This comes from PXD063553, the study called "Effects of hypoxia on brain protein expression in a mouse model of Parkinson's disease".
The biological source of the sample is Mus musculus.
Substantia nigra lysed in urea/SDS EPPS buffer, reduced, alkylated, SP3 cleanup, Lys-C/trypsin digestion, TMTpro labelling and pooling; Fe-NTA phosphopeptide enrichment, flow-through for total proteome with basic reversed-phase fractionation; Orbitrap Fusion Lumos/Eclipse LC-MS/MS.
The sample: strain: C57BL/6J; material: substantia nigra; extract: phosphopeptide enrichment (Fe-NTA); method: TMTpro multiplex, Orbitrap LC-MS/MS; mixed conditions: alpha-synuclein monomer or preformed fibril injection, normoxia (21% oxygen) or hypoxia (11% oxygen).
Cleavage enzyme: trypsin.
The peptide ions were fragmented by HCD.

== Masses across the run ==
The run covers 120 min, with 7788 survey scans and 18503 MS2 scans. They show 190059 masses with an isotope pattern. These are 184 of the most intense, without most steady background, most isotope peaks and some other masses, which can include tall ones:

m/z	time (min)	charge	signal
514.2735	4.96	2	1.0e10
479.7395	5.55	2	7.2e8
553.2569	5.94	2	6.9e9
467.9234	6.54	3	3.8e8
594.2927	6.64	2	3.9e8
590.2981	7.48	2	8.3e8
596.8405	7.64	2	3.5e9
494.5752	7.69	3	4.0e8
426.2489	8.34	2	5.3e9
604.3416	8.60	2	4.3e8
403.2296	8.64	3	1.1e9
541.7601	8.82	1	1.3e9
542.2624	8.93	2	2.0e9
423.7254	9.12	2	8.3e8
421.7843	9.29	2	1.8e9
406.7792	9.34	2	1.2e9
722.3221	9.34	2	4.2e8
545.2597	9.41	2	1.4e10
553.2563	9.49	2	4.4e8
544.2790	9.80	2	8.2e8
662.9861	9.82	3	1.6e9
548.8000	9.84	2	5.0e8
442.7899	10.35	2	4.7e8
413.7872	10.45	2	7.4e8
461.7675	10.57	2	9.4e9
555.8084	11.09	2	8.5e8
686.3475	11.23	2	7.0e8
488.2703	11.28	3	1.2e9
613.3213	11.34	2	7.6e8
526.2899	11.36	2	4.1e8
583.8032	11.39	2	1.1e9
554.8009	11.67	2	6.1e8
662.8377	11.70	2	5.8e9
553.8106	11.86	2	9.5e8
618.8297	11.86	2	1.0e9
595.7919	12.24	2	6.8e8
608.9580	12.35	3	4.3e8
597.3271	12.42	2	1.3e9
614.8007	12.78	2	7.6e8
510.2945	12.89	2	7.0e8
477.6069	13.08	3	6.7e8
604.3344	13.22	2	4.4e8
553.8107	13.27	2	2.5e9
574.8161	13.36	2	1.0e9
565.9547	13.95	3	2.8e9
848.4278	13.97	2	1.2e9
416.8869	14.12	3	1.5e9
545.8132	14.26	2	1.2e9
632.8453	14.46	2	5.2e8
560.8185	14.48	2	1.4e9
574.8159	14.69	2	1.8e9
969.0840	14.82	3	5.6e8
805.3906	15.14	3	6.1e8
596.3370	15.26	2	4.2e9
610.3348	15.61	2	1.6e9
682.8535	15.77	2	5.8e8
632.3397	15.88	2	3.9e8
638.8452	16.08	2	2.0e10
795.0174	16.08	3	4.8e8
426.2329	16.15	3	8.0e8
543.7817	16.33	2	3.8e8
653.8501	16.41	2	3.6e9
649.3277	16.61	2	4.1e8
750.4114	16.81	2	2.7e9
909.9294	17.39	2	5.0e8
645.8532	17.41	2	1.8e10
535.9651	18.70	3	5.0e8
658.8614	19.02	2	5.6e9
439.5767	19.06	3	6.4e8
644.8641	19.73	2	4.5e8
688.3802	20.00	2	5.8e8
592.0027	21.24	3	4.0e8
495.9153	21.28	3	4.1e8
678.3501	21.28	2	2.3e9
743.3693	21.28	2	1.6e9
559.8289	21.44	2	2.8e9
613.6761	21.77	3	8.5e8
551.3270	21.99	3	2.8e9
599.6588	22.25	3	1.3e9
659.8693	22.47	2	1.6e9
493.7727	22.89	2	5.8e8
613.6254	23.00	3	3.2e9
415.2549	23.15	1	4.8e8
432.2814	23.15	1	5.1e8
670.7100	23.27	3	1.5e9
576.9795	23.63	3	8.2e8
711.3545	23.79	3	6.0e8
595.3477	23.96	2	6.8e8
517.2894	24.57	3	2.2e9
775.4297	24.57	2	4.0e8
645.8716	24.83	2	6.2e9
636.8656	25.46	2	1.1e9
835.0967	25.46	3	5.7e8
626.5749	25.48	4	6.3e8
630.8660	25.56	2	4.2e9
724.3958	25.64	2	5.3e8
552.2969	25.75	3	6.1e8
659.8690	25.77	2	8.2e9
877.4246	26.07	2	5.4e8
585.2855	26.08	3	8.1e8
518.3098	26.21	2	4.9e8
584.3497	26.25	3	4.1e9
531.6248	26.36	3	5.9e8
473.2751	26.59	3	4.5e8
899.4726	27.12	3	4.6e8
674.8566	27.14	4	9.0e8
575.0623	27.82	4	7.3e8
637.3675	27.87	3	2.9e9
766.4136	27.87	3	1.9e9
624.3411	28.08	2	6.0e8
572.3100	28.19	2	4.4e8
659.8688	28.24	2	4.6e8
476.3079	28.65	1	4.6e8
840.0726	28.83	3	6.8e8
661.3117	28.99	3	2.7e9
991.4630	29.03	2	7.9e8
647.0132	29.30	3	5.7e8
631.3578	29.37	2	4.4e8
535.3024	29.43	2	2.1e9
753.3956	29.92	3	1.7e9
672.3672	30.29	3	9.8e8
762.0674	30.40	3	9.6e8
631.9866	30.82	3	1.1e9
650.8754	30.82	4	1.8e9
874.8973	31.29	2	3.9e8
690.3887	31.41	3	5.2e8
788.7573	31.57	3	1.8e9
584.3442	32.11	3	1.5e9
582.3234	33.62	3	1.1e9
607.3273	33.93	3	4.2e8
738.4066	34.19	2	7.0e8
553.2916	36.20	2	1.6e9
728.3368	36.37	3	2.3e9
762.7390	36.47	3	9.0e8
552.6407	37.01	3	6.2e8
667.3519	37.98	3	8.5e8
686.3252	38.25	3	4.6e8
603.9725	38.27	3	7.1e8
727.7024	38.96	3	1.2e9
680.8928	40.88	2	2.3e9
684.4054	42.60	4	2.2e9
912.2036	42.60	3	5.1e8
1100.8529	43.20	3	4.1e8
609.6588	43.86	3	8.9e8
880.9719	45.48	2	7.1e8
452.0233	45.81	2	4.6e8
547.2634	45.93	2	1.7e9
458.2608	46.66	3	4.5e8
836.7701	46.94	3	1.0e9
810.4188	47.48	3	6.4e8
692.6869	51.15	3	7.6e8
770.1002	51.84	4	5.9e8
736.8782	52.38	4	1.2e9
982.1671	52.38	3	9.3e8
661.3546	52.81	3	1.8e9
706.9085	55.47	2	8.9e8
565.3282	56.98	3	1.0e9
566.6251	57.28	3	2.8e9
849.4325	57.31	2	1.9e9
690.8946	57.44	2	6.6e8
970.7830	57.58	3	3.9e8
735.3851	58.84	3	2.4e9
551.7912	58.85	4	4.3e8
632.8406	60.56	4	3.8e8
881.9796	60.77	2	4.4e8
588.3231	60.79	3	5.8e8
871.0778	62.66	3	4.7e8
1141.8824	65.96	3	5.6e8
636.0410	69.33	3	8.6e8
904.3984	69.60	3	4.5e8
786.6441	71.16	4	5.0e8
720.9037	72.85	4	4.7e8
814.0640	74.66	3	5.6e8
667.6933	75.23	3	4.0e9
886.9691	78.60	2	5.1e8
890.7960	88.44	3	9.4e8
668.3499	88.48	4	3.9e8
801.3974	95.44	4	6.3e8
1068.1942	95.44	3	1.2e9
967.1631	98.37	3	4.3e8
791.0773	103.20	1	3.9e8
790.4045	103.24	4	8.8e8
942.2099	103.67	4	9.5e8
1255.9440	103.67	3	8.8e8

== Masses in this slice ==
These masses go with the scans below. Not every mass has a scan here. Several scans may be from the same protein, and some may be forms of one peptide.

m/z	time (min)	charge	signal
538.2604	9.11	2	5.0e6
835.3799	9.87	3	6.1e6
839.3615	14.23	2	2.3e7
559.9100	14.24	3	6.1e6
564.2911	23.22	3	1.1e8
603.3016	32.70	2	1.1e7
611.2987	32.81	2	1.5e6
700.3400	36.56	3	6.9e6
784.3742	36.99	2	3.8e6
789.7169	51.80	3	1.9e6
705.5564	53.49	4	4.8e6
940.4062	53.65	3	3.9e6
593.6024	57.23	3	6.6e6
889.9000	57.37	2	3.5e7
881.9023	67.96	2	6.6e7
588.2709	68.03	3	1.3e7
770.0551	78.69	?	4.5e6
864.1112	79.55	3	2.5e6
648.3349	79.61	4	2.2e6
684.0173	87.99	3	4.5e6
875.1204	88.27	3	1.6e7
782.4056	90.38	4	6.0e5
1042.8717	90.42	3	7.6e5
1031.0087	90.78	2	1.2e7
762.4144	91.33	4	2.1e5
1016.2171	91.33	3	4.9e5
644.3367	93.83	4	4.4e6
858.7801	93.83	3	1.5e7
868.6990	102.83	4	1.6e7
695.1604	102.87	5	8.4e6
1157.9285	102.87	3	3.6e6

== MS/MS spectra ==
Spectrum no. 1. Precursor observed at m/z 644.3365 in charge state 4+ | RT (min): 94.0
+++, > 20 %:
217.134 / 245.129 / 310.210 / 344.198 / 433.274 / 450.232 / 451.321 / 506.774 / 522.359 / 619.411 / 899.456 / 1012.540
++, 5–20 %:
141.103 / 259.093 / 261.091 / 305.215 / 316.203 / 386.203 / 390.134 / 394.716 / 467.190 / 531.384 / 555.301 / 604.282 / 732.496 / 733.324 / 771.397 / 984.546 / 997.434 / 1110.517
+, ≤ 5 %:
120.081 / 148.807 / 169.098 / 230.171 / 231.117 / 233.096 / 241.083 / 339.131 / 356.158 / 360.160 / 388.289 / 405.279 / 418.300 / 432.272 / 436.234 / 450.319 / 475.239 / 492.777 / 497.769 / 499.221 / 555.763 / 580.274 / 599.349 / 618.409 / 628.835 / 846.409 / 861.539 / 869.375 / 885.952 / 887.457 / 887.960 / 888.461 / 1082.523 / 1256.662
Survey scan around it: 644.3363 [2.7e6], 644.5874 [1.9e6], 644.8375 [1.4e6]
Hits:
  (tmtpro)-QPS(ph)GDQLPFVMEELPAK(tmtpro), 0.99
From: Solute carrier family 35 member D3 (Slc35d3, Q8BGF8)
Peak annotations: 619.411 [y3]; 433.274 [b1]; 1012.540 [b7-98]; 451.321 [y1]; 522.359 [y2]; 310.210 [y3^2+]; 245.129 [int PF]; 344.198 [int PFV]; 899.456 [b6-98]; 217.134 [int PF-28]; 1110.517 [b7]; 261.091 [int ME]; 771.397 [b5-98]; 997.434 [b6]; 733.324 [int PFVMEE]; 390.134 [int MEE]; 604.282 [int PFVME]; 259.093 [int EE]; 305.215 [intact tag]; 732.496 [y4]; 141.103 [int PA-28]; 869.375 [b5]; 120.081 [imm(F)]; 405.279 [a1]; 475.239 [int PFVM]; 169.098 [int PA]; 233.096 [int ME-28]; 241.083 [int EE-18]; 1082.523 [a7]; 231.117 [int VM]; 1256.662 [b9-98]; 599.349 [b3-98]; 360.160 [int VME]; 861.539 [y5]

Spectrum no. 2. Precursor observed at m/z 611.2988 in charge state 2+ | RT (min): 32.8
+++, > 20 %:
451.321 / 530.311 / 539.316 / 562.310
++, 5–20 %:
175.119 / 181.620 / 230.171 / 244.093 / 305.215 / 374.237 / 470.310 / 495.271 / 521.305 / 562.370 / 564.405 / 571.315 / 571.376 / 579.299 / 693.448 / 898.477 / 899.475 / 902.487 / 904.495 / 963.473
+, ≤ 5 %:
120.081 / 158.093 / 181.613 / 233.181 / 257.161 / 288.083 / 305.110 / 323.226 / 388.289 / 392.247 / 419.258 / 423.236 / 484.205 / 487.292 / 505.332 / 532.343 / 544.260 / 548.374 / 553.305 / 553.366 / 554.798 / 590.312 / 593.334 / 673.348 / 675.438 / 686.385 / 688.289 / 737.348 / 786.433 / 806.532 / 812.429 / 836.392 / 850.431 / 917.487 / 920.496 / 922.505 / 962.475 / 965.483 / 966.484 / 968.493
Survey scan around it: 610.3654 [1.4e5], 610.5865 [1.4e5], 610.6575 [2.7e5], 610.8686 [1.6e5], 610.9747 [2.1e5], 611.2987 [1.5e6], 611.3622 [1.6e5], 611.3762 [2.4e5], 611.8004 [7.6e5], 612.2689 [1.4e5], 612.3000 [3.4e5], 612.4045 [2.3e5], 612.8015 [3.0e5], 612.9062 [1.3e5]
Hits:
  (tmtpro)-SS(ph)EM(ox)LVR, 0.65
  (tmtpro)-S(ph)SEM(ox)LVR, 0.25
From: Kinesin light chain (Klc2, Q91YS4)
Peak annotations, taking the likeliest candidate: 562.310 [precursor-98^2+]; 579.299 [precursor-64^2+]; 175.119 [y1]; 305.215 [intact tag]; 470.310 [y4-64]; 590.312 [b3-98]; 392.247 [b1]; 158.093 [y1-17]; 688.289 [b3]; 737.348 [b4-98]; 257.161 [y2-17]; 850.431 [b5-98]

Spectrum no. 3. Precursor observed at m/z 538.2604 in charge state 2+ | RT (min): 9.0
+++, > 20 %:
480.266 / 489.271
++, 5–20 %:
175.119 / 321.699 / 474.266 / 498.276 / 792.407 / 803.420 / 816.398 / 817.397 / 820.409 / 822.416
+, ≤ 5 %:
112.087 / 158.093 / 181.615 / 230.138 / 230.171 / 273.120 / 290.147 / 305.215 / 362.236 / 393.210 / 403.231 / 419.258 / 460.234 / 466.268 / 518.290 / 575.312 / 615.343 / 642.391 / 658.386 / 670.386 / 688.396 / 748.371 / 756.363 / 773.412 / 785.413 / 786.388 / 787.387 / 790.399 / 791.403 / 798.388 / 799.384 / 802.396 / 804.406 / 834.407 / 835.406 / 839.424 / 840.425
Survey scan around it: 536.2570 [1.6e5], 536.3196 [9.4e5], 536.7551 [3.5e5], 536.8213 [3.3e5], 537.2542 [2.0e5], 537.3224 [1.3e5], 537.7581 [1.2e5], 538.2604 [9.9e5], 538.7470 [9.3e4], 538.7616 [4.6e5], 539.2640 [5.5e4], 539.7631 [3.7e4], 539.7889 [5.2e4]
Hits:
  (tmtpro)-GGSS(ph)LDR, 0.60
  (tmtpro)-GGS(ph)SLDR, 0.40
From: Dual E2 ubiquitin-conjugating enzyme/E3 ubiquitin-protein ligase BIRC6 (Birc6, O88738)
Peak annotations, taking the likeliest candidate: 489.271 [precursor-98^2+]; 175.119 [y1]; 803.420 [b6-98]; 575.312 [b4-98]; 403.231 [y3]; 273.120 [y2-17]; 419.258 [b2]; 158.093 [y1-17]; 688.396 [b5-98]; 290.147 [y2]; 112.087 [imm(R-17)]; 362.236 [b1]; 305.215 [intact tag]

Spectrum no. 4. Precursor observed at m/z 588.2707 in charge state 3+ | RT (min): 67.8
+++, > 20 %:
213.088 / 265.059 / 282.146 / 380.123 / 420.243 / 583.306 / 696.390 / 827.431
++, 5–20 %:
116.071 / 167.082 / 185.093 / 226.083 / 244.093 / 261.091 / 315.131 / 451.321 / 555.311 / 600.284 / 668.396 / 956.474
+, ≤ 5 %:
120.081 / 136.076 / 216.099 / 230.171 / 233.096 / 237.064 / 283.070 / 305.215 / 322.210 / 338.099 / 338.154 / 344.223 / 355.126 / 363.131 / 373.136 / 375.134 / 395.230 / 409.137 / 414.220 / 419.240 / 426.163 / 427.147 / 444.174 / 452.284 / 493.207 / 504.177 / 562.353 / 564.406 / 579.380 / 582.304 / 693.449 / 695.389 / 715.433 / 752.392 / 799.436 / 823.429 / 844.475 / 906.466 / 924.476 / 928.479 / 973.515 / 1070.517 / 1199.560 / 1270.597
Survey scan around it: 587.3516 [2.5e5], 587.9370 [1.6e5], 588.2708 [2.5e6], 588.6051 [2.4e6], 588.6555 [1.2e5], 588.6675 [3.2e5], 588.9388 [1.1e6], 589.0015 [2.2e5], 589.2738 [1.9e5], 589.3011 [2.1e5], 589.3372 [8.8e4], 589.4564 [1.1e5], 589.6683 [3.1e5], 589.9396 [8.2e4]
Hits:
  (tmtpro)-DYLMENEALPS(ph)P, 0.99
From: Solute carrier family 35 member D3 (Slc35d3, Q8BGF8)
Peak annotations: 696.390 [b3]; 583.306 [b2]; 420.243 [b1]; 380.123 [y3]; 282.146 [y3-98]; 827.431 [b4]; 265.059 [y2-18]; 668.396 [a3]; 956.474 [b5]; 555.311 [a2]; 185.093 [y2-98]; 244.093 [int EN]; 226.083 [int EN-18]; 116.071 [y1]; 315.131 [int NEA]; 261.091 [int ME]; 136.076 [imm(Y)]; 1070.517 [b6]; 355.126 [int ENE-18]; 799.436 [a4]; 283.070 [y2]; 1199.560 [b7]; 373.136 [int ENE]; 233.096 [int ME-28]; 1270.597 [b8]; 375.134 [int MEN]; 305.215 [intact tag]; 444.174 [int ENEA]; 928.479 [a5]; 493.207 [y4]; 395.230 [y4-98]; 216.099 [int EN-28]; 504.177 [int MENE]

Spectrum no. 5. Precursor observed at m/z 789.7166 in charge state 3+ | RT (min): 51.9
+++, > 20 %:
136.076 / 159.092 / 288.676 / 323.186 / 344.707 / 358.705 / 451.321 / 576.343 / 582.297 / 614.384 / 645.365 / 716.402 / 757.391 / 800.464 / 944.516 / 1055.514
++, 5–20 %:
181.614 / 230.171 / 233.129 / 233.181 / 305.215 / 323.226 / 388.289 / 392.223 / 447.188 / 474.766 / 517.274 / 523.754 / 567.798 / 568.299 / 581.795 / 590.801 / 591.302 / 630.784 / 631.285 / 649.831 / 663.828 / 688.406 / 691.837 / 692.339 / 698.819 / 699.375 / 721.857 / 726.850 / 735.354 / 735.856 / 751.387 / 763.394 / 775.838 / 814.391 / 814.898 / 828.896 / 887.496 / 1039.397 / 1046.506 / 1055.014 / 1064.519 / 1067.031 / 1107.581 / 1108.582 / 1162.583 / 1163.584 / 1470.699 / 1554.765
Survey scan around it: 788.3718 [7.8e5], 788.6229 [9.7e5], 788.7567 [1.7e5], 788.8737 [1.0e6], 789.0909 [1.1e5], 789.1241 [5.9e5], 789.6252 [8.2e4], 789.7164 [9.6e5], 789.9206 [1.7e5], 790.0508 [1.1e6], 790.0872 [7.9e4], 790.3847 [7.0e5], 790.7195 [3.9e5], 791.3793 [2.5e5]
Hits:
  (tmtpro)-RDS(ph)APYGEYGSWYK(tmtpro), 0.99
From: Kinesin light chain (Klc2, Q91YS4)
Peak annotations: 451.321 [y1]; 614.384 [y2]; 323.186 [b3-98^2+]; 358.705 [b4-98^2+]; 159.092 [imm(W)]; 645.365 [b3-98]; 800.464 [y3]; 716.402 [b4-98]; 136.076 [imm(Y)]; 944.516 [y5]; 576.343 [b2]; 288.676 [b2^2+]; 582.297 [b8-98^2+ M+1]; 581.795 [b8-98^2+]; 305.215 [intact tag]; 631.285 [b8^2+ M+1]; 630.784 [b8^2+]; 1108.582 [y6 M+1]; 887.496 [y4]; 1107.581 [y6]; 1163.584 [b8-98 M+1]; 1162.583 [b8-98]; 735.354 [b11-98^2+]; 691.837 [b10-98^2+]; 447.188 [int PYGE]; 517.274 [b7-98^2+]; 392.223 [y3-17^2+]

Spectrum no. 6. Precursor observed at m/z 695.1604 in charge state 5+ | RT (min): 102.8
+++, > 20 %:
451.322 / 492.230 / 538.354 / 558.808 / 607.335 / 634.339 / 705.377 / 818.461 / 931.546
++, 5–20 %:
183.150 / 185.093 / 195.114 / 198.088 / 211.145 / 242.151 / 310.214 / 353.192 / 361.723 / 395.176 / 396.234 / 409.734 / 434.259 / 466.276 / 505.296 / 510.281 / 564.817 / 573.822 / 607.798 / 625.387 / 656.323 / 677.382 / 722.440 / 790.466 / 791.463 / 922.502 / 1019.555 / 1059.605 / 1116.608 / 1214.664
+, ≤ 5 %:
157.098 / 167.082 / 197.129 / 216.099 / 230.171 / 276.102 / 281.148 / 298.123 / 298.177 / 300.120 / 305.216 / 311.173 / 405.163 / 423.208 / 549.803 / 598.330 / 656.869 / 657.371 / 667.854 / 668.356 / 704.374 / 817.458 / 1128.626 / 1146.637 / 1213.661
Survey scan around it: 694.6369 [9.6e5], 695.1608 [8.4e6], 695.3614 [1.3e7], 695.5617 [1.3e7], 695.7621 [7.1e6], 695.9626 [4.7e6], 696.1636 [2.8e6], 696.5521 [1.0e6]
Hits:
  (tmtpro)-EAEALLQSMGLTTDSPIVPPPMS(ph)PSSK(tmtpro), 0.99
From: Cytoplasmic dynein 1 intermediate chain 2 (Dync1i2, O88487)
Peak annotations: 705.377 [b4]; 818.461 [b5]; 607.335 [y9-98^2+]; 558.808 [y8-98^2+]; 634.339 [b3]; 931.546 [b6]; 538.354 [y2]; 451.322 [y1]; 722.440 [y4]; 396.234 [y5-98^2+]; 656.323 [y9^2+]; 183.150 [int PI-28]; 625.387 [y3]; 1019.555 [y7-98]; 211.145 [int PI]; 791.463 [y5-98]; 607.798 [y8^2+]; 1116.608 [y8-98]; 434.259 [b1]; 510.281 [y7-98^2+]; 505.296 [b2]; 361.723 [y4^2+]; 242.151 [int LQ]; 195.114 [int PP]; 1059.605 [b7]; 185.093 [int SP]; 198.088 [int QS-18]; 790.466 [a5]; 310.214 [int PIV]; 1214.664 [y9-98 M+1]; 677.382 [a4]; 922.502 [y6-98]; 1213.661 [y9-98]; 423.208 [int PPPM]; 305.216 [intact tag]; 298.177 [int SPI]; 157.098 [int SP-28]; 276.102 [int SMG]; 300.120 [int DSP]; 657.371 [y10-98^2+ M+1]; 1128.626 [b8-18]; 216.099 [int QS]; 167.082 [int SP-18]; 197.129 [int VP]; 1146.637 [b8]; 656.869 [y10-98^2+]; 405.163 [int TTDS]

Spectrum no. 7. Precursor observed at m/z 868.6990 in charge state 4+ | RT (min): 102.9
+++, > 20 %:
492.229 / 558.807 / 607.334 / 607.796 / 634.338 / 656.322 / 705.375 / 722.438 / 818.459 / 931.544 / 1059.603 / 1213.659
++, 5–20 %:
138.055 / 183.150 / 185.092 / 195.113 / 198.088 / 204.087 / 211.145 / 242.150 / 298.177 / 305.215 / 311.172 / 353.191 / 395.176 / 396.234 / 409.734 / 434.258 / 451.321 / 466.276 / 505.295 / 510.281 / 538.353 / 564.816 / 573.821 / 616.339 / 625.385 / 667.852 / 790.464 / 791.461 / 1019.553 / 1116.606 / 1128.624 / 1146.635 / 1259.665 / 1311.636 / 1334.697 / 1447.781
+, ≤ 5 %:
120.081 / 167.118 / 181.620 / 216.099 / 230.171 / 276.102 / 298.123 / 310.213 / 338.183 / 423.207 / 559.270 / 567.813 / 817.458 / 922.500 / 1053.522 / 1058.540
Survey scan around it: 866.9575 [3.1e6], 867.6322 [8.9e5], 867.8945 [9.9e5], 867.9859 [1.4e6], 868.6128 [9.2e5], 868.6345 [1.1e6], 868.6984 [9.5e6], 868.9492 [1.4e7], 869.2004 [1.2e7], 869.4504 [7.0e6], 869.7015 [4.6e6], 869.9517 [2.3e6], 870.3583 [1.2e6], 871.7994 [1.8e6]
Same neutral mass as scan 6, at another charge and at about the same time. Shared peaks include that scan's b7, b8, y1, y2, y3, y4, y8^2+ and y9^2+.
Hits:
  (tmtpro)-EAEALLQSMGLTTDSPIVPPPMS(ph)PSSK(tmtpro), 0.99
From: Cytoplasmic dynein 1 intermediate chain 2 (Dync1i2, O88487)
Peak annotations: 818.459 [b5]; 607.334 [y9-98^2+]; 705.375 [b4]; 931.544 [b6]; 558.807 [y8-98^2+]; 656.322 [y9^2+]; 722.438 [y4]; 1213.659 [y9-98]; 634.338 [b3]; 607.796 [y8^2+]; 1059.603 [b7]; 1019.553 [y7-98]; 451.321 [y1]; 1116.606 [y8-98]; 791.461 [y5-98]; 396.234 [y5-98^2+]; 183.150 [int PI-28]; 211.145 [int PI]; 538.353 [y2]; 1146.635 [b8]; 1334.697 [b10]; 242.150 [int LQ]; 510.281 [y7-98^2+]; 1311.636 [y9]; 1128.624 [b8-18]; 198.088 [int QS-18]; 434.258 [b1]; 625.385 [y3]; 195.113 [int PP]; 185.092 [int SP]; 305.215 [intact tag]; 505.295 [b2]; 1259.665 [b9-18]; 790.464 [a5]; 298.177 [int SPI]; 1447.781 [b11]; 276.102 [int SMG]; 423.207 [int PPPM]; 310.213 [int PIV]; 216.099 [int QS]; 167.118 [int PP-28]; 559.270 [y7^2+]; 922.500 [y6-98]

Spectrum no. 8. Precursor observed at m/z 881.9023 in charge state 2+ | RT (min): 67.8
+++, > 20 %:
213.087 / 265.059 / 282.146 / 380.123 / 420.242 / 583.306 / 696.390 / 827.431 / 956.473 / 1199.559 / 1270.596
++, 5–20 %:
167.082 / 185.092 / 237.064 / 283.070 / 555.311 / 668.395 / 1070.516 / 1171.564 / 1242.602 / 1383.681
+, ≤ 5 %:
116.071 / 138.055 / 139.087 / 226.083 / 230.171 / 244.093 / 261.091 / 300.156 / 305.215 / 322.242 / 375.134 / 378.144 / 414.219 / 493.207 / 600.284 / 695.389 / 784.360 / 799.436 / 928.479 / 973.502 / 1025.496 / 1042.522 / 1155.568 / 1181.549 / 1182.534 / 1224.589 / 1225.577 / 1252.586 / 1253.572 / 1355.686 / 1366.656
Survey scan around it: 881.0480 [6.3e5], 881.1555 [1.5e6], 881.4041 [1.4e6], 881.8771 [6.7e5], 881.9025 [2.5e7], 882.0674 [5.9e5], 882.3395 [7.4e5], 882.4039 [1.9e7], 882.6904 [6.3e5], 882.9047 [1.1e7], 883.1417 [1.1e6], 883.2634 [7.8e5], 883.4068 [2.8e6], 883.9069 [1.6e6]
Same neutral mass as scan 4, at another charge and at about the same time. Recurring here: scan 4's b5, b6, b7, b8, y1, y2, y3 and y4.
Hits:
  (tmtpro)-DYLMENEALPS(ph)P, 0.99
From: Solute carrier family 35 member D3 (Slc35d3, Q8BGF8)
Peak annotations: 380.123 [y3]; 265.059 [y2-18]; 696.390 [b3]; 1199.559 [b7]; 282.146 [y3-98]; 1270.596 [b8]; 827.431 [b4]; 956.473 [b5]; 583.306 [b2]; 420.242 [b1]; 1070.516 [b6]; 185.092 [y2-98]; 1171.564 [a7]; 283.070 [y2]; 668.395 [a3]; 555.311 [a2]; 1383.681 [b9]; 1242.602 [a8]; 116.071 [y1]; 493.207 [y4]; 1253.572 [b8-17]; 799.436 [a4]; 928.479 [a5]; 1042.522 [a6]; 244.093 [int EN]; 1355.686 [a9]; 1252.586 [b8-18]; 305.215 [intact tag]; 226.083 [int EN-18]; 1181.549 [b7-18]; 1182.534 [b7-17]; 261.091 [int ME]; 378.144 [int LPS(ph)]; 375.134 [int MEN]; 1366.656 [b9-17]

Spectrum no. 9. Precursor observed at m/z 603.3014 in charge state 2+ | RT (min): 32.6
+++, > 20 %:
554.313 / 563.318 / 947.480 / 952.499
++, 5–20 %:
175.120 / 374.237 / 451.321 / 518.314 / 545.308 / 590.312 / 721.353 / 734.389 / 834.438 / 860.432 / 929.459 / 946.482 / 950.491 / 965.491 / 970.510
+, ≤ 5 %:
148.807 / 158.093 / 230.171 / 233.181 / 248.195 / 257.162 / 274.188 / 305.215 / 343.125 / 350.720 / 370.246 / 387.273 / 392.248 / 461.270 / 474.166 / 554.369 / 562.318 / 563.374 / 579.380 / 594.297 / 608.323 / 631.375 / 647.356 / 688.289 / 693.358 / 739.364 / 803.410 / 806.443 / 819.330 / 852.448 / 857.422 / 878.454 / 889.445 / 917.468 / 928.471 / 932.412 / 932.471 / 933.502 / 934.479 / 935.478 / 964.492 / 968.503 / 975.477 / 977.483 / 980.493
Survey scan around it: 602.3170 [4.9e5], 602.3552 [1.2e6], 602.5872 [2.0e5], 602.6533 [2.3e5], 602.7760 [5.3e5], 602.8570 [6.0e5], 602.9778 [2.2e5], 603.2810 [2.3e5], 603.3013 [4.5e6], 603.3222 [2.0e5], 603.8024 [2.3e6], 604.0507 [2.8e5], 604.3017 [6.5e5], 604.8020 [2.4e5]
Hits:
  (tmtpro)-S(ph)SEMLVR, 0.85
  (tmtpro)-SS(ph)EMLVR, 0.10
From: Kinesin light chain (Klc2, Q91YS4)
Peak annotations, taking the likeliest candidate: 554.313 [precursor-98^2+]; 175.120 [y1]; 721.353 [b4-98]; 518.314 [y4]; 834.438 [b5-98]; 590.312 [b3-98]; 734.389 [y6]; 819.330 [b4]; 257.162 [y2-17]; 688.289 [b3]; 305.215 [intact tag]; 387.273 [y3]; 274.188 [y2]; 933.502 [b6-98]; 158.093 [y1-17]; 647.356 [y5]; 370.246 [y3-17]; 461.270 [b2-98]; 932.412 [b5]; 594.297 [precursor-18^2+]

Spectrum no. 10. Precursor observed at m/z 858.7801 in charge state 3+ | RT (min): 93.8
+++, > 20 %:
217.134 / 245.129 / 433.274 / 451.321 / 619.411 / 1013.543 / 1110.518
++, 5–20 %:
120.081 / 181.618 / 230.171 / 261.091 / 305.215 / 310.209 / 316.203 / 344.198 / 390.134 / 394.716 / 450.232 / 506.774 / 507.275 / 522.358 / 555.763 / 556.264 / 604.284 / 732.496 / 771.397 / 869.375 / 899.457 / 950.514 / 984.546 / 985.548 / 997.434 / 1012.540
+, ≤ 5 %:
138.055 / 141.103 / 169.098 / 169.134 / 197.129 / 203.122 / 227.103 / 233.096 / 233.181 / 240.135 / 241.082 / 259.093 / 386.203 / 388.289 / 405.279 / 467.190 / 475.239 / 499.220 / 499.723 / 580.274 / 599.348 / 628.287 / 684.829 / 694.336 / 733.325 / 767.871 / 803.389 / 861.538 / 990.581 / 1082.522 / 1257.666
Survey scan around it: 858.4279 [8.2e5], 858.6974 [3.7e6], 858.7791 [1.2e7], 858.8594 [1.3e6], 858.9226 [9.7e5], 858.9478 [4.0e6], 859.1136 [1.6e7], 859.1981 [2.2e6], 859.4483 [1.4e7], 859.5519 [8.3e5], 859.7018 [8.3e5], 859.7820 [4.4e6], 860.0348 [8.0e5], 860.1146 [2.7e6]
The same neutral mass as scan 1, at another charge and at about the same time. The peaks in common include scan 1's b6, b7, y1, y2, y3, y3^2+, y4 and y5.
Hits:
  (tmtpro)-QPS(ph)GDQLPFVMEELPAK(tmtpro), 0.99
From: Solute carrier family 35 member D3 (Slc35d3, Q8BGF8)
Peak annotations: 619.411 [y3]; 433.274 [b1]; 451.321 [y1]; 245.129 [int PF]; 1110.518 [b7]; 217.134 [int PF-28]; 1013.543 [b7-98 M+1]; 1012.540 [b7-98]; 344.198 [int PFV]; 522.358 [y2]; 997.434 [b6]; 899.457 [b6-98]; 310.209 [y3^2+]; 732.496 [y4]; 261.091 [int ME]; 390.134 [int MEE]; 305.215 [intact tag]; 771.397 [b5-98]; 604.284 [int PFVME]; 869.375 [b5]; 120.081 [imm(F)]; 259.093 [int EE]; 733.325 [int PFVMEE]; 1082.522 [a7]; 405.279 [a1]; 169.098 [int PA]; 233.096 [int ME-28]; 599.348 [b3-98]; 141.103 [int PA-28]; 861.538 [y5]; 475.239 [int PFVM]; 990.581 [y6]; 241.082 [int EE-18]

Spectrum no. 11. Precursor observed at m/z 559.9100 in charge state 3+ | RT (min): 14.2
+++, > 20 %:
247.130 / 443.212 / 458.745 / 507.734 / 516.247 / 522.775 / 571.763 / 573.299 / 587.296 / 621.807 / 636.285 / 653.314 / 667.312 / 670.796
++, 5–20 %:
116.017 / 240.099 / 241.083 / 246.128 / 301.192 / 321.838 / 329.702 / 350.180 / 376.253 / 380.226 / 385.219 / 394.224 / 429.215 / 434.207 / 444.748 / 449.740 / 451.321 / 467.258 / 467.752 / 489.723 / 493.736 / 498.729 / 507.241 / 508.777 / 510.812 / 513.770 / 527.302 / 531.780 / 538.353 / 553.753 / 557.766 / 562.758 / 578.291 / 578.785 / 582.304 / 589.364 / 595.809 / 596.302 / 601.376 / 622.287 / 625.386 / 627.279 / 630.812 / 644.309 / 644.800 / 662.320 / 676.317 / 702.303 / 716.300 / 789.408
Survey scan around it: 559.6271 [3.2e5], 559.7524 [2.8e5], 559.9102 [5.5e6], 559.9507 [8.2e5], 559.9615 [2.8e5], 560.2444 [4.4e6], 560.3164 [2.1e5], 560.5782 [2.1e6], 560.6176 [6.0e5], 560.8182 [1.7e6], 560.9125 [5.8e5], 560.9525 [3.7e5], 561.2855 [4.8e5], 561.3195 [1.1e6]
Hits:
  (tmtpro)-RAS(ph)GEEQEC(cam)LD, 0.99
From: Purine-rich element-binding protein gamma (Purg, Q8R4E6)
Peak annotations: 571.763 [b7^2+]; 587.296 [b8-98^2+]; 507.734 [b6^2+]; 636.285 [b8^2+]; 522.775 [b7-98^2+]; 667.312 [b9-98^2+]; 443.212 [b5^2+]; 458.745 [b6-98^2+]; 247.130 [y2]; 716.300 [b9^2+]; 301.192 [b3-98^2+]; 394.224 [b5-98^2+]; 601.376 [b3-98]; 562.758 [b7-18^2+]; 498.729 [b6-18^2+]; 329.702 [b4-98^2+]; 627.279 [b8-18^2+]; 350.180 [b3^2+]; 434.207 [b5-18^2+]

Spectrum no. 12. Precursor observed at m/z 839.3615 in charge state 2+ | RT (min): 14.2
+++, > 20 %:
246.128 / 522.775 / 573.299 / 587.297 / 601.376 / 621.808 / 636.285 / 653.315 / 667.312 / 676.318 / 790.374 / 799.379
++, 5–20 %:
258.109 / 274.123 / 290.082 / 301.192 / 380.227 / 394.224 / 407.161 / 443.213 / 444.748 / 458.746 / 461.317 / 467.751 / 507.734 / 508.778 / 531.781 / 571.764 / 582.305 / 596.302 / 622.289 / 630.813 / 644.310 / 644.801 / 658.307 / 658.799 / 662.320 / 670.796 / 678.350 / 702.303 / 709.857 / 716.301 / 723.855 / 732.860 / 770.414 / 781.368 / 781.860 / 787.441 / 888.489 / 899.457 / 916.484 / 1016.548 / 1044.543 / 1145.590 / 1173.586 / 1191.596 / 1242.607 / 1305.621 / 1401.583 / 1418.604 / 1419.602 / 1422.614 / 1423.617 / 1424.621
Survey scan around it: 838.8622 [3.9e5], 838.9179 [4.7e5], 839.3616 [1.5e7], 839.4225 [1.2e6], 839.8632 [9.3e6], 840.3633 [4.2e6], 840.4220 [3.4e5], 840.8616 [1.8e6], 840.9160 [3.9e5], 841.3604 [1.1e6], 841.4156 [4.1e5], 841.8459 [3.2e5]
Same neutral mass as scan 11, in a different charge state and at about the same time. The peaks in common include that scan's b5^2+, b6^2+, b7^2+, b8^2+ and b9^2+.
Hits:
  (tmtpro)-RAS(ph)GEEQEC(cam)LD, 0.99
From: Purine-rich element-binding protein gamma (Purg, Q8R4E6)
Peak annotations: 790.374 [precursor-98^2+]; 667.312 [b9-98^2+]; 587.297 [b8-98^2+]; 601.376 [b3-98]; 246.128 [int C(cam)L-28]; 522.775 [b7-98^2+]; 636.285 [b8^2+]; 458.746 [b6-98^2+]; 571.764 [b7^2+]; 716.301 [b9^2+]; 1173.586 [b8-98]; 507.734 [b6^2+]; 723.855 [b10-98^2+]; 916.484 [b6-98]; 1044.543 [b7-98]; 461.317 [b1]; 274.123 [int C(cam)L]; 443.213 [b5^2+]; 394.224 [b5-98^2+]; 787.441 [b5-98]; 407.161 [y3]; 290.082 [int EC(cam)]; 258.109 [int EQ]

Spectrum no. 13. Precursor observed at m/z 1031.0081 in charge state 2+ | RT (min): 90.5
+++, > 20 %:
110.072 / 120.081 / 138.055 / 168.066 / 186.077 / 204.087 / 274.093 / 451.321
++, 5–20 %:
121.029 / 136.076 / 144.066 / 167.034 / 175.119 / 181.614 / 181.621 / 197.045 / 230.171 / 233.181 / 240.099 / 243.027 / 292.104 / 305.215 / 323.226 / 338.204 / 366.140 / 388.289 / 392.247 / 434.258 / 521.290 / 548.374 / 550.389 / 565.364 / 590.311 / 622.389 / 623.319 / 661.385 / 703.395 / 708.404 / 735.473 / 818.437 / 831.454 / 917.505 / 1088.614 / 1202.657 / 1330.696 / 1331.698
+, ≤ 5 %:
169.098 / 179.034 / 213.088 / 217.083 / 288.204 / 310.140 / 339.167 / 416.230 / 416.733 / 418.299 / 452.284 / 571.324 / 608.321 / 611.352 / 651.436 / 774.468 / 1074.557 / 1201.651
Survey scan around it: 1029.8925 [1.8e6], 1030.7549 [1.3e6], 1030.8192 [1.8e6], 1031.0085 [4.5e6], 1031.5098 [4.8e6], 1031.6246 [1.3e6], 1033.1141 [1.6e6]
Hits: unidentified

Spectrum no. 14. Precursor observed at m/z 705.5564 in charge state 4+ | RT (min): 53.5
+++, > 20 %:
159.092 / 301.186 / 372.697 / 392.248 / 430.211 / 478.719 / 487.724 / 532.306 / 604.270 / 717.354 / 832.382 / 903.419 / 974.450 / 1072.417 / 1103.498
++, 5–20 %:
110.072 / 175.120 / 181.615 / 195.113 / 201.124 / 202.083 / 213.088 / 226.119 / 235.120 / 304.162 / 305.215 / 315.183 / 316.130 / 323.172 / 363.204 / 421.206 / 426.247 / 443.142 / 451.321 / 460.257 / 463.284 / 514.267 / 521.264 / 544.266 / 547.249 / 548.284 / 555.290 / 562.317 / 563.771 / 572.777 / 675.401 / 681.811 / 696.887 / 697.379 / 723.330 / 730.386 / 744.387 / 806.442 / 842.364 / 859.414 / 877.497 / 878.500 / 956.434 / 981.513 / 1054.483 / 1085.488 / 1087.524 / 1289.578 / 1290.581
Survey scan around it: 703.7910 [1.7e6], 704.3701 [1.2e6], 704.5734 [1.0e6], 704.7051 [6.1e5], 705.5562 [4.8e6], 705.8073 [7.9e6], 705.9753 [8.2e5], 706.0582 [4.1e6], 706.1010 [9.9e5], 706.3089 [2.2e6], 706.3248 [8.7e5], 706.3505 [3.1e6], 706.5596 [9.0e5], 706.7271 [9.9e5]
Hits:
  (tmtpro)-SAS(ph)PDDDLGSSNWEAADLGNEER, 0.99
From: Small acidic protein (Smap, Q9R0P4)
Peak annotations: 974.450 [y9]; 604.270 [y5]; 717.354 [y6]; 159.092 [imm(W)]; 532.306 [b3-98]; 832.382 [y7]; 903.419 [y8]; 1103.498 [y10]; 1072.417 [b7]; 392.248 [b1]; 175.120 [y1]; 304.162 [y2]; 463.284 [b2]; 547.249 [y4]; 744.387 [b5-98]; 443.142 [int PDDD]; 859.414 [b6-98]; 1087.524 [b8-98]; 1085.488 [y10-18]; 1290.581 [y11 M+1]; 1289.578 [y11]; 316.130 [int WE]; 305.215 [intact tag]; 202.083 [int SN]; 213.088 [int PD]; 842.364 [b5]

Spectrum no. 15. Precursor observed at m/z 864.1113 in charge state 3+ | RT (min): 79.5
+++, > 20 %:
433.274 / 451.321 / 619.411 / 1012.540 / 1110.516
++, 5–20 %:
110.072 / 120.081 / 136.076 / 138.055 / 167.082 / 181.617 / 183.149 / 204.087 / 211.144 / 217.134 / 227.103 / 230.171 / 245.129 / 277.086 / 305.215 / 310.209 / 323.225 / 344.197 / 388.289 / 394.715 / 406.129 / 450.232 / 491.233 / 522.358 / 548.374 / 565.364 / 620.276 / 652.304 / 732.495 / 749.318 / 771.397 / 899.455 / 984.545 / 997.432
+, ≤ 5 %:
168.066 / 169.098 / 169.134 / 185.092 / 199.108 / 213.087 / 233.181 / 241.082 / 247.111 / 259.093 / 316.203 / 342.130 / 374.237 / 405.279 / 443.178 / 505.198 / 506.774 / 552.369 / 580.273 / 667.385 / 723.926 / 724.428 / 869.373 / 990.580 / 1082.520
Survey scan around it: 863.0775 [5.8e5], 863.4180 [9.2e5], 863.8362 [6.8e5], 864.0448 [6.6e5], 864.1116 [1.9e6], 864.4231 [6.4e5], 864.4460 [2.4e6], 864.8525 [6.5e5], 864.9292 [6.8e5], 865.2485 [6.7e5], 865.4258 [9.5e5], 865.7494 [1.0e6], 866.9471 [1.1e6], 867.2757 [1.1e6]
Against scan 10, the neutral mass is about 15.99 Da heavier. Recurring here: scan 10's b6, b7, y1, y2, y3, y3^2+, y4 and y6.
Hits:
  (tmtpro)-QPS(ph)GDQLPFVM(ox)EELPAK(tmtpro), 0.99
From: Solute carrier family 35 member D3 (Slc35d3, Q8BGF8)
Peak annotations: 619.411 [y3]; 433.274 [b1]; 451.321 [y1]; 1012.540 [b7-98]; 1110.516 [b7]; 245.129 [int PF]; 217.134 [int PF-28]; 522.358 [y2]; 899.455 [b6-98]; 305.215 [intact tag]; 732.495 [y4]; 406.129 [int M(ox)EE]; 491.233 [int PFVM(ox)]; 997.432 [b6]; 310.209 [y3^2+]; 344.197 [int PFV]; 277.086 [int M(ox)E]; 749.318 [int PFVM(ox)EE]; 771.397 [b5-98]; 183.149 [int LP-28]; 120.081 [imm(F)]; 211.144 [int LP]; 620.276 [int PFVM(ox)E]; 169.098 [int PA]; 405.279 [a1]; 241.082 [int EE-18]; 1082.520 [a7]; 869.373 [b5]; 259.093 [int EE]; 505.198 [int VM(ox)EE]; 247.111 [int VM(ox)]; 990.580 [y6]

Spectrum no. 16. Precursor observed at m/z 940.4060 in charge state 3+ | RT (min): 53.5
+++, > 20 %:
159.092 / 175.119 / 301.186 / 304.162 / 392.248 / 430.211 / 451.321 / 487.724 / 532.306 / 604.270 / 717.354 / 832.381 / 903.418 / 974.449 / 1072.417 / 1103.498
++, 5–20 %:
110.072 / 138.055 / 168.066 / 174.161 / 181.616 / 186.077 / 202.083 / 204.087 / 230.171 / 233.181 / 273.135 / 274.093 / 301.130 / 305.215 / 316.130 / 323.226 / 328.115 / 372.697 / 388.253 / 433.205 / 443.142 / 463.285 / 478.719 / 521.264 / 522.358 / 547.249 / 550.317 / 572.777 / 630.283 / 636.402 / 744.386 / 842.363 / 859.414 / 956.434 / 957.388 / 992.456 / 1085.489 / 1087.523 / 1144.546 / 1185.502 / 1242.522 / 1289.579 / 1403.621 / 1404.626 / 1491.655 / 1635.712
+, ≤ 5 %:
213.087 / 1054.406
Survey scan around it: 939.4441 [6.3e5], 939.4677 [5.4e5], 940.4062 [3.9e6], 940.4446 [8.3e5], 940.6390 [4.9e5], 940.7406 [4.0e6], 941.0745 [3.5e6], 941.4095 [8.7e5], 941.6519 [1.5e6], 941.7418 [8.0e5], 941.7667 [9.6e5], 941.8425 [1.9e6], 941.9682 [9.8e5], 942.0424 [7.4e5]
The same neutral mass as scan 14, in a different charge state and at about the same time. The peaks in common include scan 14's y4, y5, y6, y7, y8, y9, y10 and y11.
Hits:
  (tmtpro)-SAS(ph)PDDDLGSSNWEAADLGNEER, 0.99
From: Small acidic protein (Smap, Q9R0P4)
Peak annotations: 974.449 [y9]; 717.354 [y6]; 532.306 [b3-98]; 604.270 [y5]; 1103.498 [y10]; 903.418 [y8]; 832.381 [y7]; 1072.417 [b7]; 159.092 [imm(W)]; 175.119 [y1]; 392.248 [b1]; 304.162 [y2]; 1289.579 [y11]; 463.285 [b2]; 305.215 [intact tag]; 1087.523 [b8-98]; 744.386 [b5-98]; 859.414 [b6-98]; 443.142 [int PDDD]; 1085.489 [y10-18]; 1185.502 [b8]; 1144.546 [b9-98]; 1404.626 [y12 M+1]; 547.249 [y4]; 842.363 [b5]; 316.130 [int WE]; 1403.621 [y12]; 630.283 [b3]; 202.083 [int SN]; 957.388 [b6]; 301.130 [int NW]; 273.135 [int NW-28]; 433.205 [y3]; 1242.522 [b9]; 328.115 [int PDD]; 1054.406 [b7-18]; 213.087 [int PD]

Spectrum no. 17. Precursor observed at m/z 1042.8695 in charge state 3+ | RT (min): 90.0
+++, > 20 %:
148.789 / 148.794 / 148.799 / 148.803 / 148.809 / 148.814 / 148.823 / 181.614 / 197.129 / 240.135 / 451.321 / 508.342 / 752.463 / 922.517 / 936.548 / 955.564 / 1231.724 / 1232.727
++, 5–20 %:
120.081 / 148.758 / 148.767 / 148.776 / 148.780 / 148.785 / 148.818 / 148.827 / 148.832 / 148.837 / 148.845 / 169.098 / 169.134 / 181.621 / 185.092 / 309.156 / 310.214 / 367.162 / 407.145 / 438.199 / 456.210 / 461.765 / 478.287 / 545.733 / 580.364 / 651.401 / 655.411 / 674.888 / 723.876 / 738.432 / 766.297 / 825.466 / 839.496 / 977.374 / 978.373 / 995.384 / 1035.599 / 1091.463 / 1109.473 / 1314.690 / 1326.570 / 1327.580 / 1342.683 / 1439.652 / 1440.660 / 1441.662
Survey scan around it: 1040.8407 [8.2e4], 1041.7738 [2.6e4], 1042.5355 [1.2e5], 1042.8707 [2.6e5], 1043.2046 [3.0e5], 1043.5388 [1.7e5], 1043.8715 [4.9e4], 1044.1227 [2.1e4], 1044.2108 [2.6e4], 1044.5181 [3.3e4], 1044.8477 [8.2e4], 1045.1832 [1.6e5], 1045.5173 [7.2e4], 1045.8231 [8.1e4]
Hits:
  (tmtpro)-TRPGAVS(ph)PLNS(ph)PLSTTFPSPFGK(tmtpro), 0.85
From: Triple functional domain protein (Trio, Q0KL02)
Peak annotations: 936.548 [y6]; 752.463 [y4]; 451.321 [y1]; 508.342 [y2]; 955.564 [b7-98]; 120.081 [imm(F)]; 478.287 [b7-98^2+]; 655.411 [y3]; 839.496 [y5]; 723.876 [b11-98^2+]

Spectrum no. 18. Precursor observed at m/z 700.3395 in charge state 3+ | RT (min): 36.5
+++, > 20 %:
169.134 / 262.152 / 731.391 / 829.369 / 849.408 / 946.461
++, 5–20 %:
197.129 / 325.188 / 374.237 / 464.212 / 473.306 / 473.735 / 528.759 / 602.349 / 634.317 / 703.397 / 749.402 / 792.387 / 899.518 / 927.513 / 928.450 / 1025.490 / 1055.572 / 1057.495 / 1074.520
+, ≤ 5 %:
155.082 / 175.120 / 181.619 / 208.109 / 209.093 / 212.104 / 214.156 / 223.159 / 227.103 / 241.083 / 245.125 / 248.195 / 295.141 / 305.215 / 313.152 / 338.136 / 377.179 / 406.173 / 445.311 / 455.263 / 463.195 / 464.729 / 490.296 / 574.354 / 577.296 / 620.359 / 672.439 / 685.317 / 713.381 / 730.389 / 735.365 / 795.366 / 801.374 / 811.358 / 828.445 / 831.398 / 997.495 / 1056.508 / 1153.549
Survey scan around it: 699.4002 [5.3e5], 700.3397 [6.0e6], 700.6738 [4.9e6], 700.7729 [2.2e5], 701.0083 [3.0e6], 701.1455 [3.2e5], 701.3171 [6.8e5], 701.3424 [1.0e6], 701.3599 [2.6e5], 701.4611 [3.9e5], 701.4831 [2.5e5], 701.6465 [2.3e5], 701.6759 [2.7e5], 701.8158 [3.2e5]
Hits:
  (tmtpro)-S(ph)VEEPVQPGGTGLSDSR, 0.99
From: Kinesin light chain (Klc2, Q91YS4)
Peak annotations: 946.461 [y10]; 731.391 [b4-98]; 829.369 [b4]; 262.152 [y2]; 849.408 [y9]; 169.134 [int PV-28]; 602.349 [b3-98]; 473.306 [b2-98]; 325.188 [int PVQ]; 927.513 [b6-98]; 634.317 [y6]; 197.129 [int PV]; 1057.495 [y11-17]; 792.387 [y8]; 473.735 [y10^2+]; 528.759 [y11-18^2+]; 928.450 [y10-18]; 1074.520 [y11]; 1025.490 [b6]; 1055.572 [b7-98]; 464.212 [y4]; 735.365 [y7]; 828.445 [b5-98]; 801.374 [a4]; 155.082 [int PG]; 209.093 [int EP-18]; 175.120 [y1]; 831.398 [y9-18]; 305.215 [intact tag]; 212.104 [int PGG]; 577.296 [y5]; 811.358 [b4-18]; 997.495 [a6]; 227.103 [int EP]; 464.729 [y10-18^2+]; 377.179 [y3]; 245.125 [y2-17]; 1056.508 [y11-18]; 1153.549 [b7]; 313.152 [int PGGT]

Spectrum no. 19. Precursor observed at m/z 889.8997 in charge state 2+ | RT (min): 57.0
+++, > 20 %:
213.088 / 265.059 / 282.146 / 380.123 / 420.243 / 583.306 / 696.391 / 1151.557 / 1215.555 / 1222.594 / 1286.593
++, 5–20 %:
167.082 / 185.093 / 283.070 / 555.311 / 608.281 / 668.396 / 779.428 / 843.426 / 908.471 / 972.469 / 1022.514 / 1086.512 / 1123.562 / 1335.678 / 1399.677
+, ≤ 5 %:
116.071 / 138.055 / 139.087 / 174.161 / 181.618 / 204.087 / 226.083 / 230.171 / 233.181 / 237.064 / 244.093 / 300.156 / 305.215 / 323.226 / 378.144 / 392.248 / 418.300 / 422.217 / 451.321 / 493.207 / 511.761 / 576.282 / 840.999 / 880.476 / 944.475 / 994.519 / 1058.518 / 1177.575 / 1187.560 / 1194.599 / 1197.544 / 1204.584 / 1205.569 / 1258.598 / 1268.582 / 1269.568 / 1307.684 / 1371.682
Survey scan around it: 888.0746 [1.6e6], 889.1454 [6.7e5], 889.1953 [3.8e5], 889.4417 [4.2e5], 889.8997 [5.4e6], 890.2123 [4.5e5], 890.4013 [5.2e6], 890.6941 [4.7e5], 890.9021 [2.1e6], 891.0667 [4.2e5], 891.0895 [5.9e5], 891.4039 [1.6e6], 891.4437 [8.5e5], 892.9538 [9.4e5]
Compared with scan 4, this peptide measures about 15.99 Da heavier. The peaks in common include scan 4's b1, b2, b3, y1, y2, y3 and y4. Moved by the same mass: scan 4's b4 to 843.426, b5 to 972.469, b6 to 1086.512, b7 to 1215.555, b8 to 1286.593.
Hits:
  (tmtpro)-DYLM(ox)ENEALPS(ph)P, 0.99
From: Solute carrier family 35 member D3 (Slc35d3, Q8BGF8)
Peak annotations: 380.123 [y3]; 265.059 [y2-18]; 282.146 [y3-98]; 696.391 [b3]; 1222.594 [b8-64]; 1151.557 [b7-64]; 420.243 [b1]; 1286.593 [b8]; 1215.555 [b7]; 583.306 [b2]; 185.093 [y2-98]; 843.426 [b4]; 779.428 [b4-64]; 283.070 [y2]; 1022.514 [b6-64]; 972.469 [b5]; 908.471 [b5-64]; 555.311 [a2]; 668.396 [a3]; 1086.512 [b6]; 1335.678 [b9-64]; 1399.677 [b9]; 1187.560 [a7]; 493.207 [y4]; 116.071 [y1]; 305.215 [intact tag]; 1258.598 [a8]; 1371.682 [a9]; 244.093 [int EN]; 1269.568 [b8-17]; 1268.582 [b8-18]; 944.475 [a5]; 378.144 [int LPS(ph)]; 1197.544 [b7-18]; 226.083 [int EN-18]; 392.248 [a1]; 1058.518 [a6]

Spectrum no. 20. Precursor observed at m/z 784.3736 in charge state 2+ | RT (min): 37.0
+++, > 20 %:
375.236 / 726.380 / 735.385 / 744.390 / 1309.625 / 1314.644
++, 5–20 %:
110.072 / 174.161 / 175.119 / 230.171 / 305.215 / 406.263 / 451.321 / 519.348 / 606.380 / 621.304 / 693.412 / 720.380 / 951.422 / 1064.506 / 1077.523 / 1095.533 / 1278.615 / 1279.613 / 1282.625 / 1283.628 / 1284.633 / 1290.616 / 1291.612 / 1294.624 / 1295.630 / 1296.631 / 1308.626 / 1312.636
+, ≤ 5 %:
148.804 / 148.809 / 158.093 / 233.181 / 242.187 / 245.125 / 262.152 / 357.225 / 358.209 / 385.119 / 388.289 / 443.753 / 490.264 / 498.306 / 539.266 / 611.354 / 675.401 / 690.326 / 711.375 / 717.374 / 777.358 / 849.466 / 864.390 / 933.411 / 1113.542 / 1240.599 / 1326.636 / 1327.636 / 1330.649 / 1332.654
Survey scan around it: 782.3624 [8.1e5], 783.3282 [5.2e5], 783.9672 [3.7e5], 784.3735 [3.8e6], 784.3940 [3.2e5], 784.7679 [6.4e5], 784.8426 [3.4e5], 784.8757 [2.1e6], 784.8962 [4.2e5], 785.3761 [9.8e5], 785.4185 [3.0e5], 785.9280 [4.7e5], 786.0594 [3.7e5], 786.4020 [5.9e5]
Hits:
  (tmtpro)-TLSSSS(ph)MDLSR, 0.85
  (tmtpro)-TLSSS(ph)SMDLSR, 0.10
From: Kinesin light chain (Klc2, Q91YS4)
Peak annotations, taking the likeliest candidate: 735.385 [precursor-98^2+]; 375.236 [y3]; 175.119 [y1]; 406.263 [b1]; 305.215 [intact tag]; 621.304 [y5]; 693.412 [b4]; 519.348 [b2]; 606.380 [b3]; 1064.506 [y10-98]; 951.422 [y9-98]; 1095.533 [b8-98]; 262.152 [y2]; 245.125 [y2-17]; 849.466 [b6-98]; 490.264 [y4]; 777.358 [y7-98]; 864.390 [y8-98]; 690.326 [y6-98]; 357.225 [y3-18]; 158.093 [y1-17]; 675.401 [b4-18]; 358.209 [y3-17]

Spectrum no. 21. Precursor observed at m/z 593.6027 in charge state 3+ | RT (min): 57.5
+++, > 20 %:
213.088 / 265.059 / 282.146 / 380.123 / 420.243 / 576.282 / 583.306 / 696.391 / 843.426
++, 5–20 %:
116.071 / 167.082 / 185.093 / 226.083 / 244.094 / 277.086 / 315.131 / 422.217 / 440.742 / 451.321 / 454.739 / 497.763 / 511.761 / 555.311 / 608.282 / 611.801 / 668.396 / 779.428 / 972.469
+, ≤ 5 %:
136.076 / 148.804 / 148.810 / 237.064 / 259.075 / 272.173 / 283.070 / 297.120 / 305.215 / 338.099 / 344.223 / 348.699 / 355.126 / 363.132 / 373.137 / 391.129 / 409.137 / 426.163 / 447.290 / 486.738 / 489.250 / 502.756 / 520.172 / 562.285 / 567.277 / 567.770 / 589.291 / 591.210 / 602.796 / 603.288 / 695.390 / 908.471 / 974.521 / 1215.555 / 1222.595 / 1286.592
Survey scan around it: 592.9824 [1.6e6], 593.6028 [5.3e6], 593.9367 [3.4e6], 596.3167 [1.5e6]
The same neutral mass as scan 19, at another charge and at about the same time. Shared peaks include scan 19's b3, b4, b5, b7, b8, y1, y2 and y3.
Hits:
  (tmtpro)-DYLM(ox)ENEALPS(ph)P, 0.99
From: Solute carrier family 35 member D3 (Slc35d3, Q8BGF8)
Peak annotations: 696.391 [b3]; 583.306 [b2]; 420.243 [b1]; 282.146 [y3-98]; 380.123 [y3]; 843.426 [b4]; 265.059 [y2-18]; 555.311 [a2]; 185.093 [y2-98]; 668.396 [a3]; 116.071 [y1]; 972.469 [b5]; 244.094 [int EN]; 779.428 [b4-64]; 226.083 [int EN-18]; 277.086 [int M(ox)E]; 315.131 [int NEA]; 136.076 [imm(Y)]; 391.129 [int M(ox)EN]; 908.471 [b5-64]; 283.070 [y2]; 355.126 [int ENE-18]; 520.172 [int M(ox)ENE]; 373.137 [int ENE]; 297.120 [int NEA-18]; 1286.592 [b8]; 259.075 [int M(ox)E-18]; 1222.595 [b8-64]; 1215.555 [b7]; 305.215 [intact tag]

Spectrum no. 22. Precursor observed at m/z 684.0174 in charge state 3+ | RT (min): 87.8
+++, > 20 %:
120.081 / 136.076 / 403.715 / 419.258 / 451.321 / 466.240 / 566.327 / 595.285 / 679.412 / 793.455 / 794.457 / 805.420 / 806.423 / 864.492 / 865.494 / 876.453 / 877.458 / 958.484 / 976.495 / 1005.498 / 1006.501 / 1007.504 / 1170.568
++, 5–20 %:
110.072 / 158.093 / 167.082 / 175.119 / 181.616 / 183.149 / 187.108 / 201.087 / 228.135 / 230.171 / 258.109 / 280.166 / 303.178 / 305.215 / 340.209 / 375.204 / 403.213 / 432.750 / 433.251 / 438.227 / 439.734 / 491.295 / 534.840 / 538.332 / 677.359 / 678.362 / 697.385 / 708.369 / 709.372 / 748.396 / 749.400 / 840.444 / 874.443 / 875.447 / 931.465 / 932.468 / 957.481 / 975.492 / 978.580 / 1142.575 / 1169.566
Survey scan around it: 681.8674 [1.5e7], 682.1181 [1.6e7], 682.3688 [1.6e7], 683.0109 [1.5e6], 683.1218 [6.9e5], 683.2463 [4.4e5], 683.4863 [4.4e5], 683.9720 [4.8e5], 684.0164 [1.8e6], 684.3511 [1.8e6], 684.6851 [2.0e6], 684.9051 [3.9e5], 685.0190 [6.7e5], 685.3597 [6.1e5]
Hits:
  (tmtpro)-NFLNALTS(ph)PIEYQR, 0.90
  (tmtpro)-NFLNALT(ph)SPIEYQR, 0.10
From: Triple functional domain protein (Trio, Q0KL02)
Peak annotations, taking the likeliest candidate: 566.327 [b2]; 136.076 [imm(Y)]; 419.258 [b1]; 805.420 [y6]; 679.412 [b3]; 865.494 [b5 M+1]; 120.081 [imm(F)]; 793.455 [b4]; 864.492 [b5]; 466.240 [y3]; 595.285 [y4]; 538.332 [a2]; 175.119 [y1]; 403.213 [y6^2+]; 305.215 [intact tag]; 975.492 [y8-98]; 708.369 [y5]; 874.443 [y7-98]; 375.204 [int FLN]; 303.178 [y2]; 158.093 [y1-17]

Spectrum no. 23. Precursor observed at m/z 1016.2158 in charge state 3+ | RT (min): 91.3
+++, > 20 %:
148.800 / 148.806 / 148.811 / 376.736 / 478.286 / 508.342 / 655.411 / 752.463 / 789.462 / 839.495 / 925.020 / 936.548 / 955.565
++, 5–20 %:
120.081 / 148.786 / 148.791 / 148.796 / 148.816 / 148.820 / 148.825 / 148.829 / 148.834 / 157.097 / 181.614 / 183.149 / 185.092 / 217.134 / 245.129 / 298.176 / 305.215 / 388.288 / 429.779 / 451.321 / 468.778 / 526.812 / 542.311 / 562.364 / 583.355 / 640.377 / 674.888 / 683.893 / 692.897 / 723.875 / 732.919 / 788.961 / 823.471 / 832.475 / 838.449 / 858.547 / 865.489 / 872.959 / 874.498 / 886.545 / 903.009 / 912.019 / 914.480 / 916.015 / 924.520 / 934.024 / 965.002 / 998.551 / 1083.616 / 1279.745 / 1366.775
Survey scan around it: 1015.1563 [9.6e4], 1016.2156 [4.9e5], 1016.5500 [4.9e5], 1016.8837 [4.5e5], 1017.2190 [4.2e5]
Compared with scan 17, the neutral mass is about 79.96 Da lighter. Shared peaks include that scan's y1, y2, y3, y4, y5 and y6.
Hits:
  (tmtpro)-TRPGAVS(ph)PLNSPLSTTFPSPFGK(tmtpro), 0.99
From: Triple functional domain protein (Trio, Q0KL02)
Peak annotations: 936.548 [y6]; 752.463 [y4]; 508.342 [y2]; 955.565 [b7-98]; 376.736 [y4^2+]; 655.411 [y3]; 478.286 [b7-98^2+]; 839.495 [y5]; 683.893 [b11-98^2+]; 1083.616 [y7]; 451.321 [y1]; 217.134 [int FP-28]; 640.377 [b10-98^2+]; 562.364 [b2]; 1366.775 [b11-98]; 1279.745 [b10-98]; 305.215 [intact tag]; 886.545 [b6]; 185.092 [int SP]; 245.129 [int FP]; 832.475 [b14-98^2+]; 788.961 [b13-98^2+]; 157.097 [int SP-28]; 120.081 [imm(F)]; 723.875 [b11-18^2+]; 858.547 [a6]; 468.778 [y6^2+]; 298.176 [int SPL]; 872.959 [b14-17^2+]; 542.311 [y7^2+]; 526.812 [b8-98^2+]; 583.355 [b9-98^2+]

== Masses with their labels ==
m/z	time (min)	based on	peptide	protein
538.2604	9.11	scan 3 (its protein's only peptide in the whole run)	(tmtpro)-GGSS(ph)LDR (site uncertain)	Birc6 (rests on one peptide)
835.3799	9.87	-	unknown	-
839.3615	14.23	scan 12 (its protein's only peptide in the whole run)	(tmtpro)-RAS(ph)GEEQEC(cam)LD	Purg (rests on one peptide)
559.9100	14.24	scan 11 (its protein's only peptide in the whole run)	(tmtpro)-RAS(ph)GEEQEC(cam)LD	Purg (rests on one peptide)
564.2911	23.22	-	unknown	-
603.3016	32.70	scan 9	(tmtpro)-S(ph)SEMLVR (site uncertain)	Klc2
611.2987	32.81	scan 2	(tmtpro)-SS(ph)EM(ox)LVR (site uncertain)	Klc2
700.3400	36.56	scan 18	(tmtpro)-S(ph)VEEPVQPGGTGLSDSR	Klc2
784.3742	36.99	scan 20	(tmtpro)-TLSSSS(ph)MDLSR (site uncertain)	Klc2
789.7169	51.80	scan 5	(tmtpro)-RDS(ph)APYGEYGSWYK(tmtpro)	Klc2
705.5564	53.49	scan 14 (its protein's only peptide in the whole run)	(tmtpro)-SAS(ph)PDDDLGSSNWEAADLGNEER	Smap (rests on one peptide)
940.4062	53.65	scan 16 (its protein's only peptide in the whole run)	(tmtpro)-SAS(ph)PDDDLGSSNWEAADLGNEER	Smap (rests on one peptide)
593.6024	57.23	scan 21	(tmtpro)-DYLM(ox)ENEALPS(ph)P	Slc35d3
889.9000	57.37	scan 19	(tmtpro)-DYLM(ox)ENEALPS(ph)P	Slc35d3
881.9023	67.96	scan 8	(tmtpro)-DYLMENEALPS(ph)P	Slc35d3
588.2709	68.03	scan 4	(tmtpro)-DYLMENEALPS(ph)P	Slc35d3
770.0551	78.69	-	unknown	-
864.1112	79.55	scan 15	(tmtpro)-QPS(ph)GDQLPFVM(ox)EELPAK(tmtpro)	Slc35d3
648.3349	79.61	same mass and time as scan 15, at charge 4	(tmtpro)-QPS(ph)GDQLPFVM(ox)EELPAK(tmtpro)	Slc35d3
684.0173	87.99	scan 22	(tmtpro)-NFLNALTS(ph)PIEYQR (site uncertain)	Trio
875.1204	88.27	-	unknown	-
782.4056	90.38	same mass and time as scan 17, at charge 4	(tmtpro)-TRPGAVS(ph)PLNS(ph)PLSTTFPSPFGK(tmtpro)	Trio
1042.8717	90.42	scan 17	(tmtpro)-TRPGAVS(ph)PLNS(ph)PLSTTFPSPFGK(tmtpro)	Trio
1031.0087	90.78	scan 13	unknown	-
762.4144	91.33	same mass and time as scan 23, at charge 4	(tmtpro)-TRPGAVS(ph)PLNSPLSTTFPSPFGK(tmtpro)	Trio
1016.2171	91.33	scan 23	(tmtpro)-TRPGAVS(ph)PLNSPLSTTFPSPFGK(tmtpro)	Trio
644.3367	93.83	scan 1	(tmtpro)-QPS(ph)GDQLPFVMEELPAK(tmtpro)	Slc35d3
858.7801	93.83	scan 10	(tmtpro)-QPS(ph)GDQLPFVMEELPAK(tmtpro)	Slc35d3
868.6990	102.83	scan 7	(tmtpro)-EAEALLQSMGLTTDSPIVPPPMS(ph)PSSK(tmtpro)	Dync1i2
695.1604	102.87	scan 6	(tmtpro)-EAEALLQSMGLTTDSPIVPPPMS(ph)PSSK(tmtpro)	Dync1i2
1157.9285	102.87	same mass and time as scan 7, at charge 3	(tmtpro)-EAEALLQSMGLTTDSPIVPPPMS(ph)PSSK(tmtpro)	Dync1i2

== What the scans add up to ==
- Scans 1, 4, 8, 10, 15, 19 and 21: 2 peptides of Solute carrier family 35 member D3 (Slc35d3, Q8BGF8). These scans cover residues 324-340 and 411-422 of its 422 residues.
- Scans 2, 5, 9, 18 and 20: 4 peptides of Kinesin light chain (Klc2, Q91YS4). These scans cover residues 426-439, 553-559 and 586-613 of its 619 residues.
- Scans 17, 22 and 23: 2 peptides of Triple functional domain protein (Trio, Q0KL02). These scans cover residues 2275-2288 and 2452-2474 of its 3102 residues.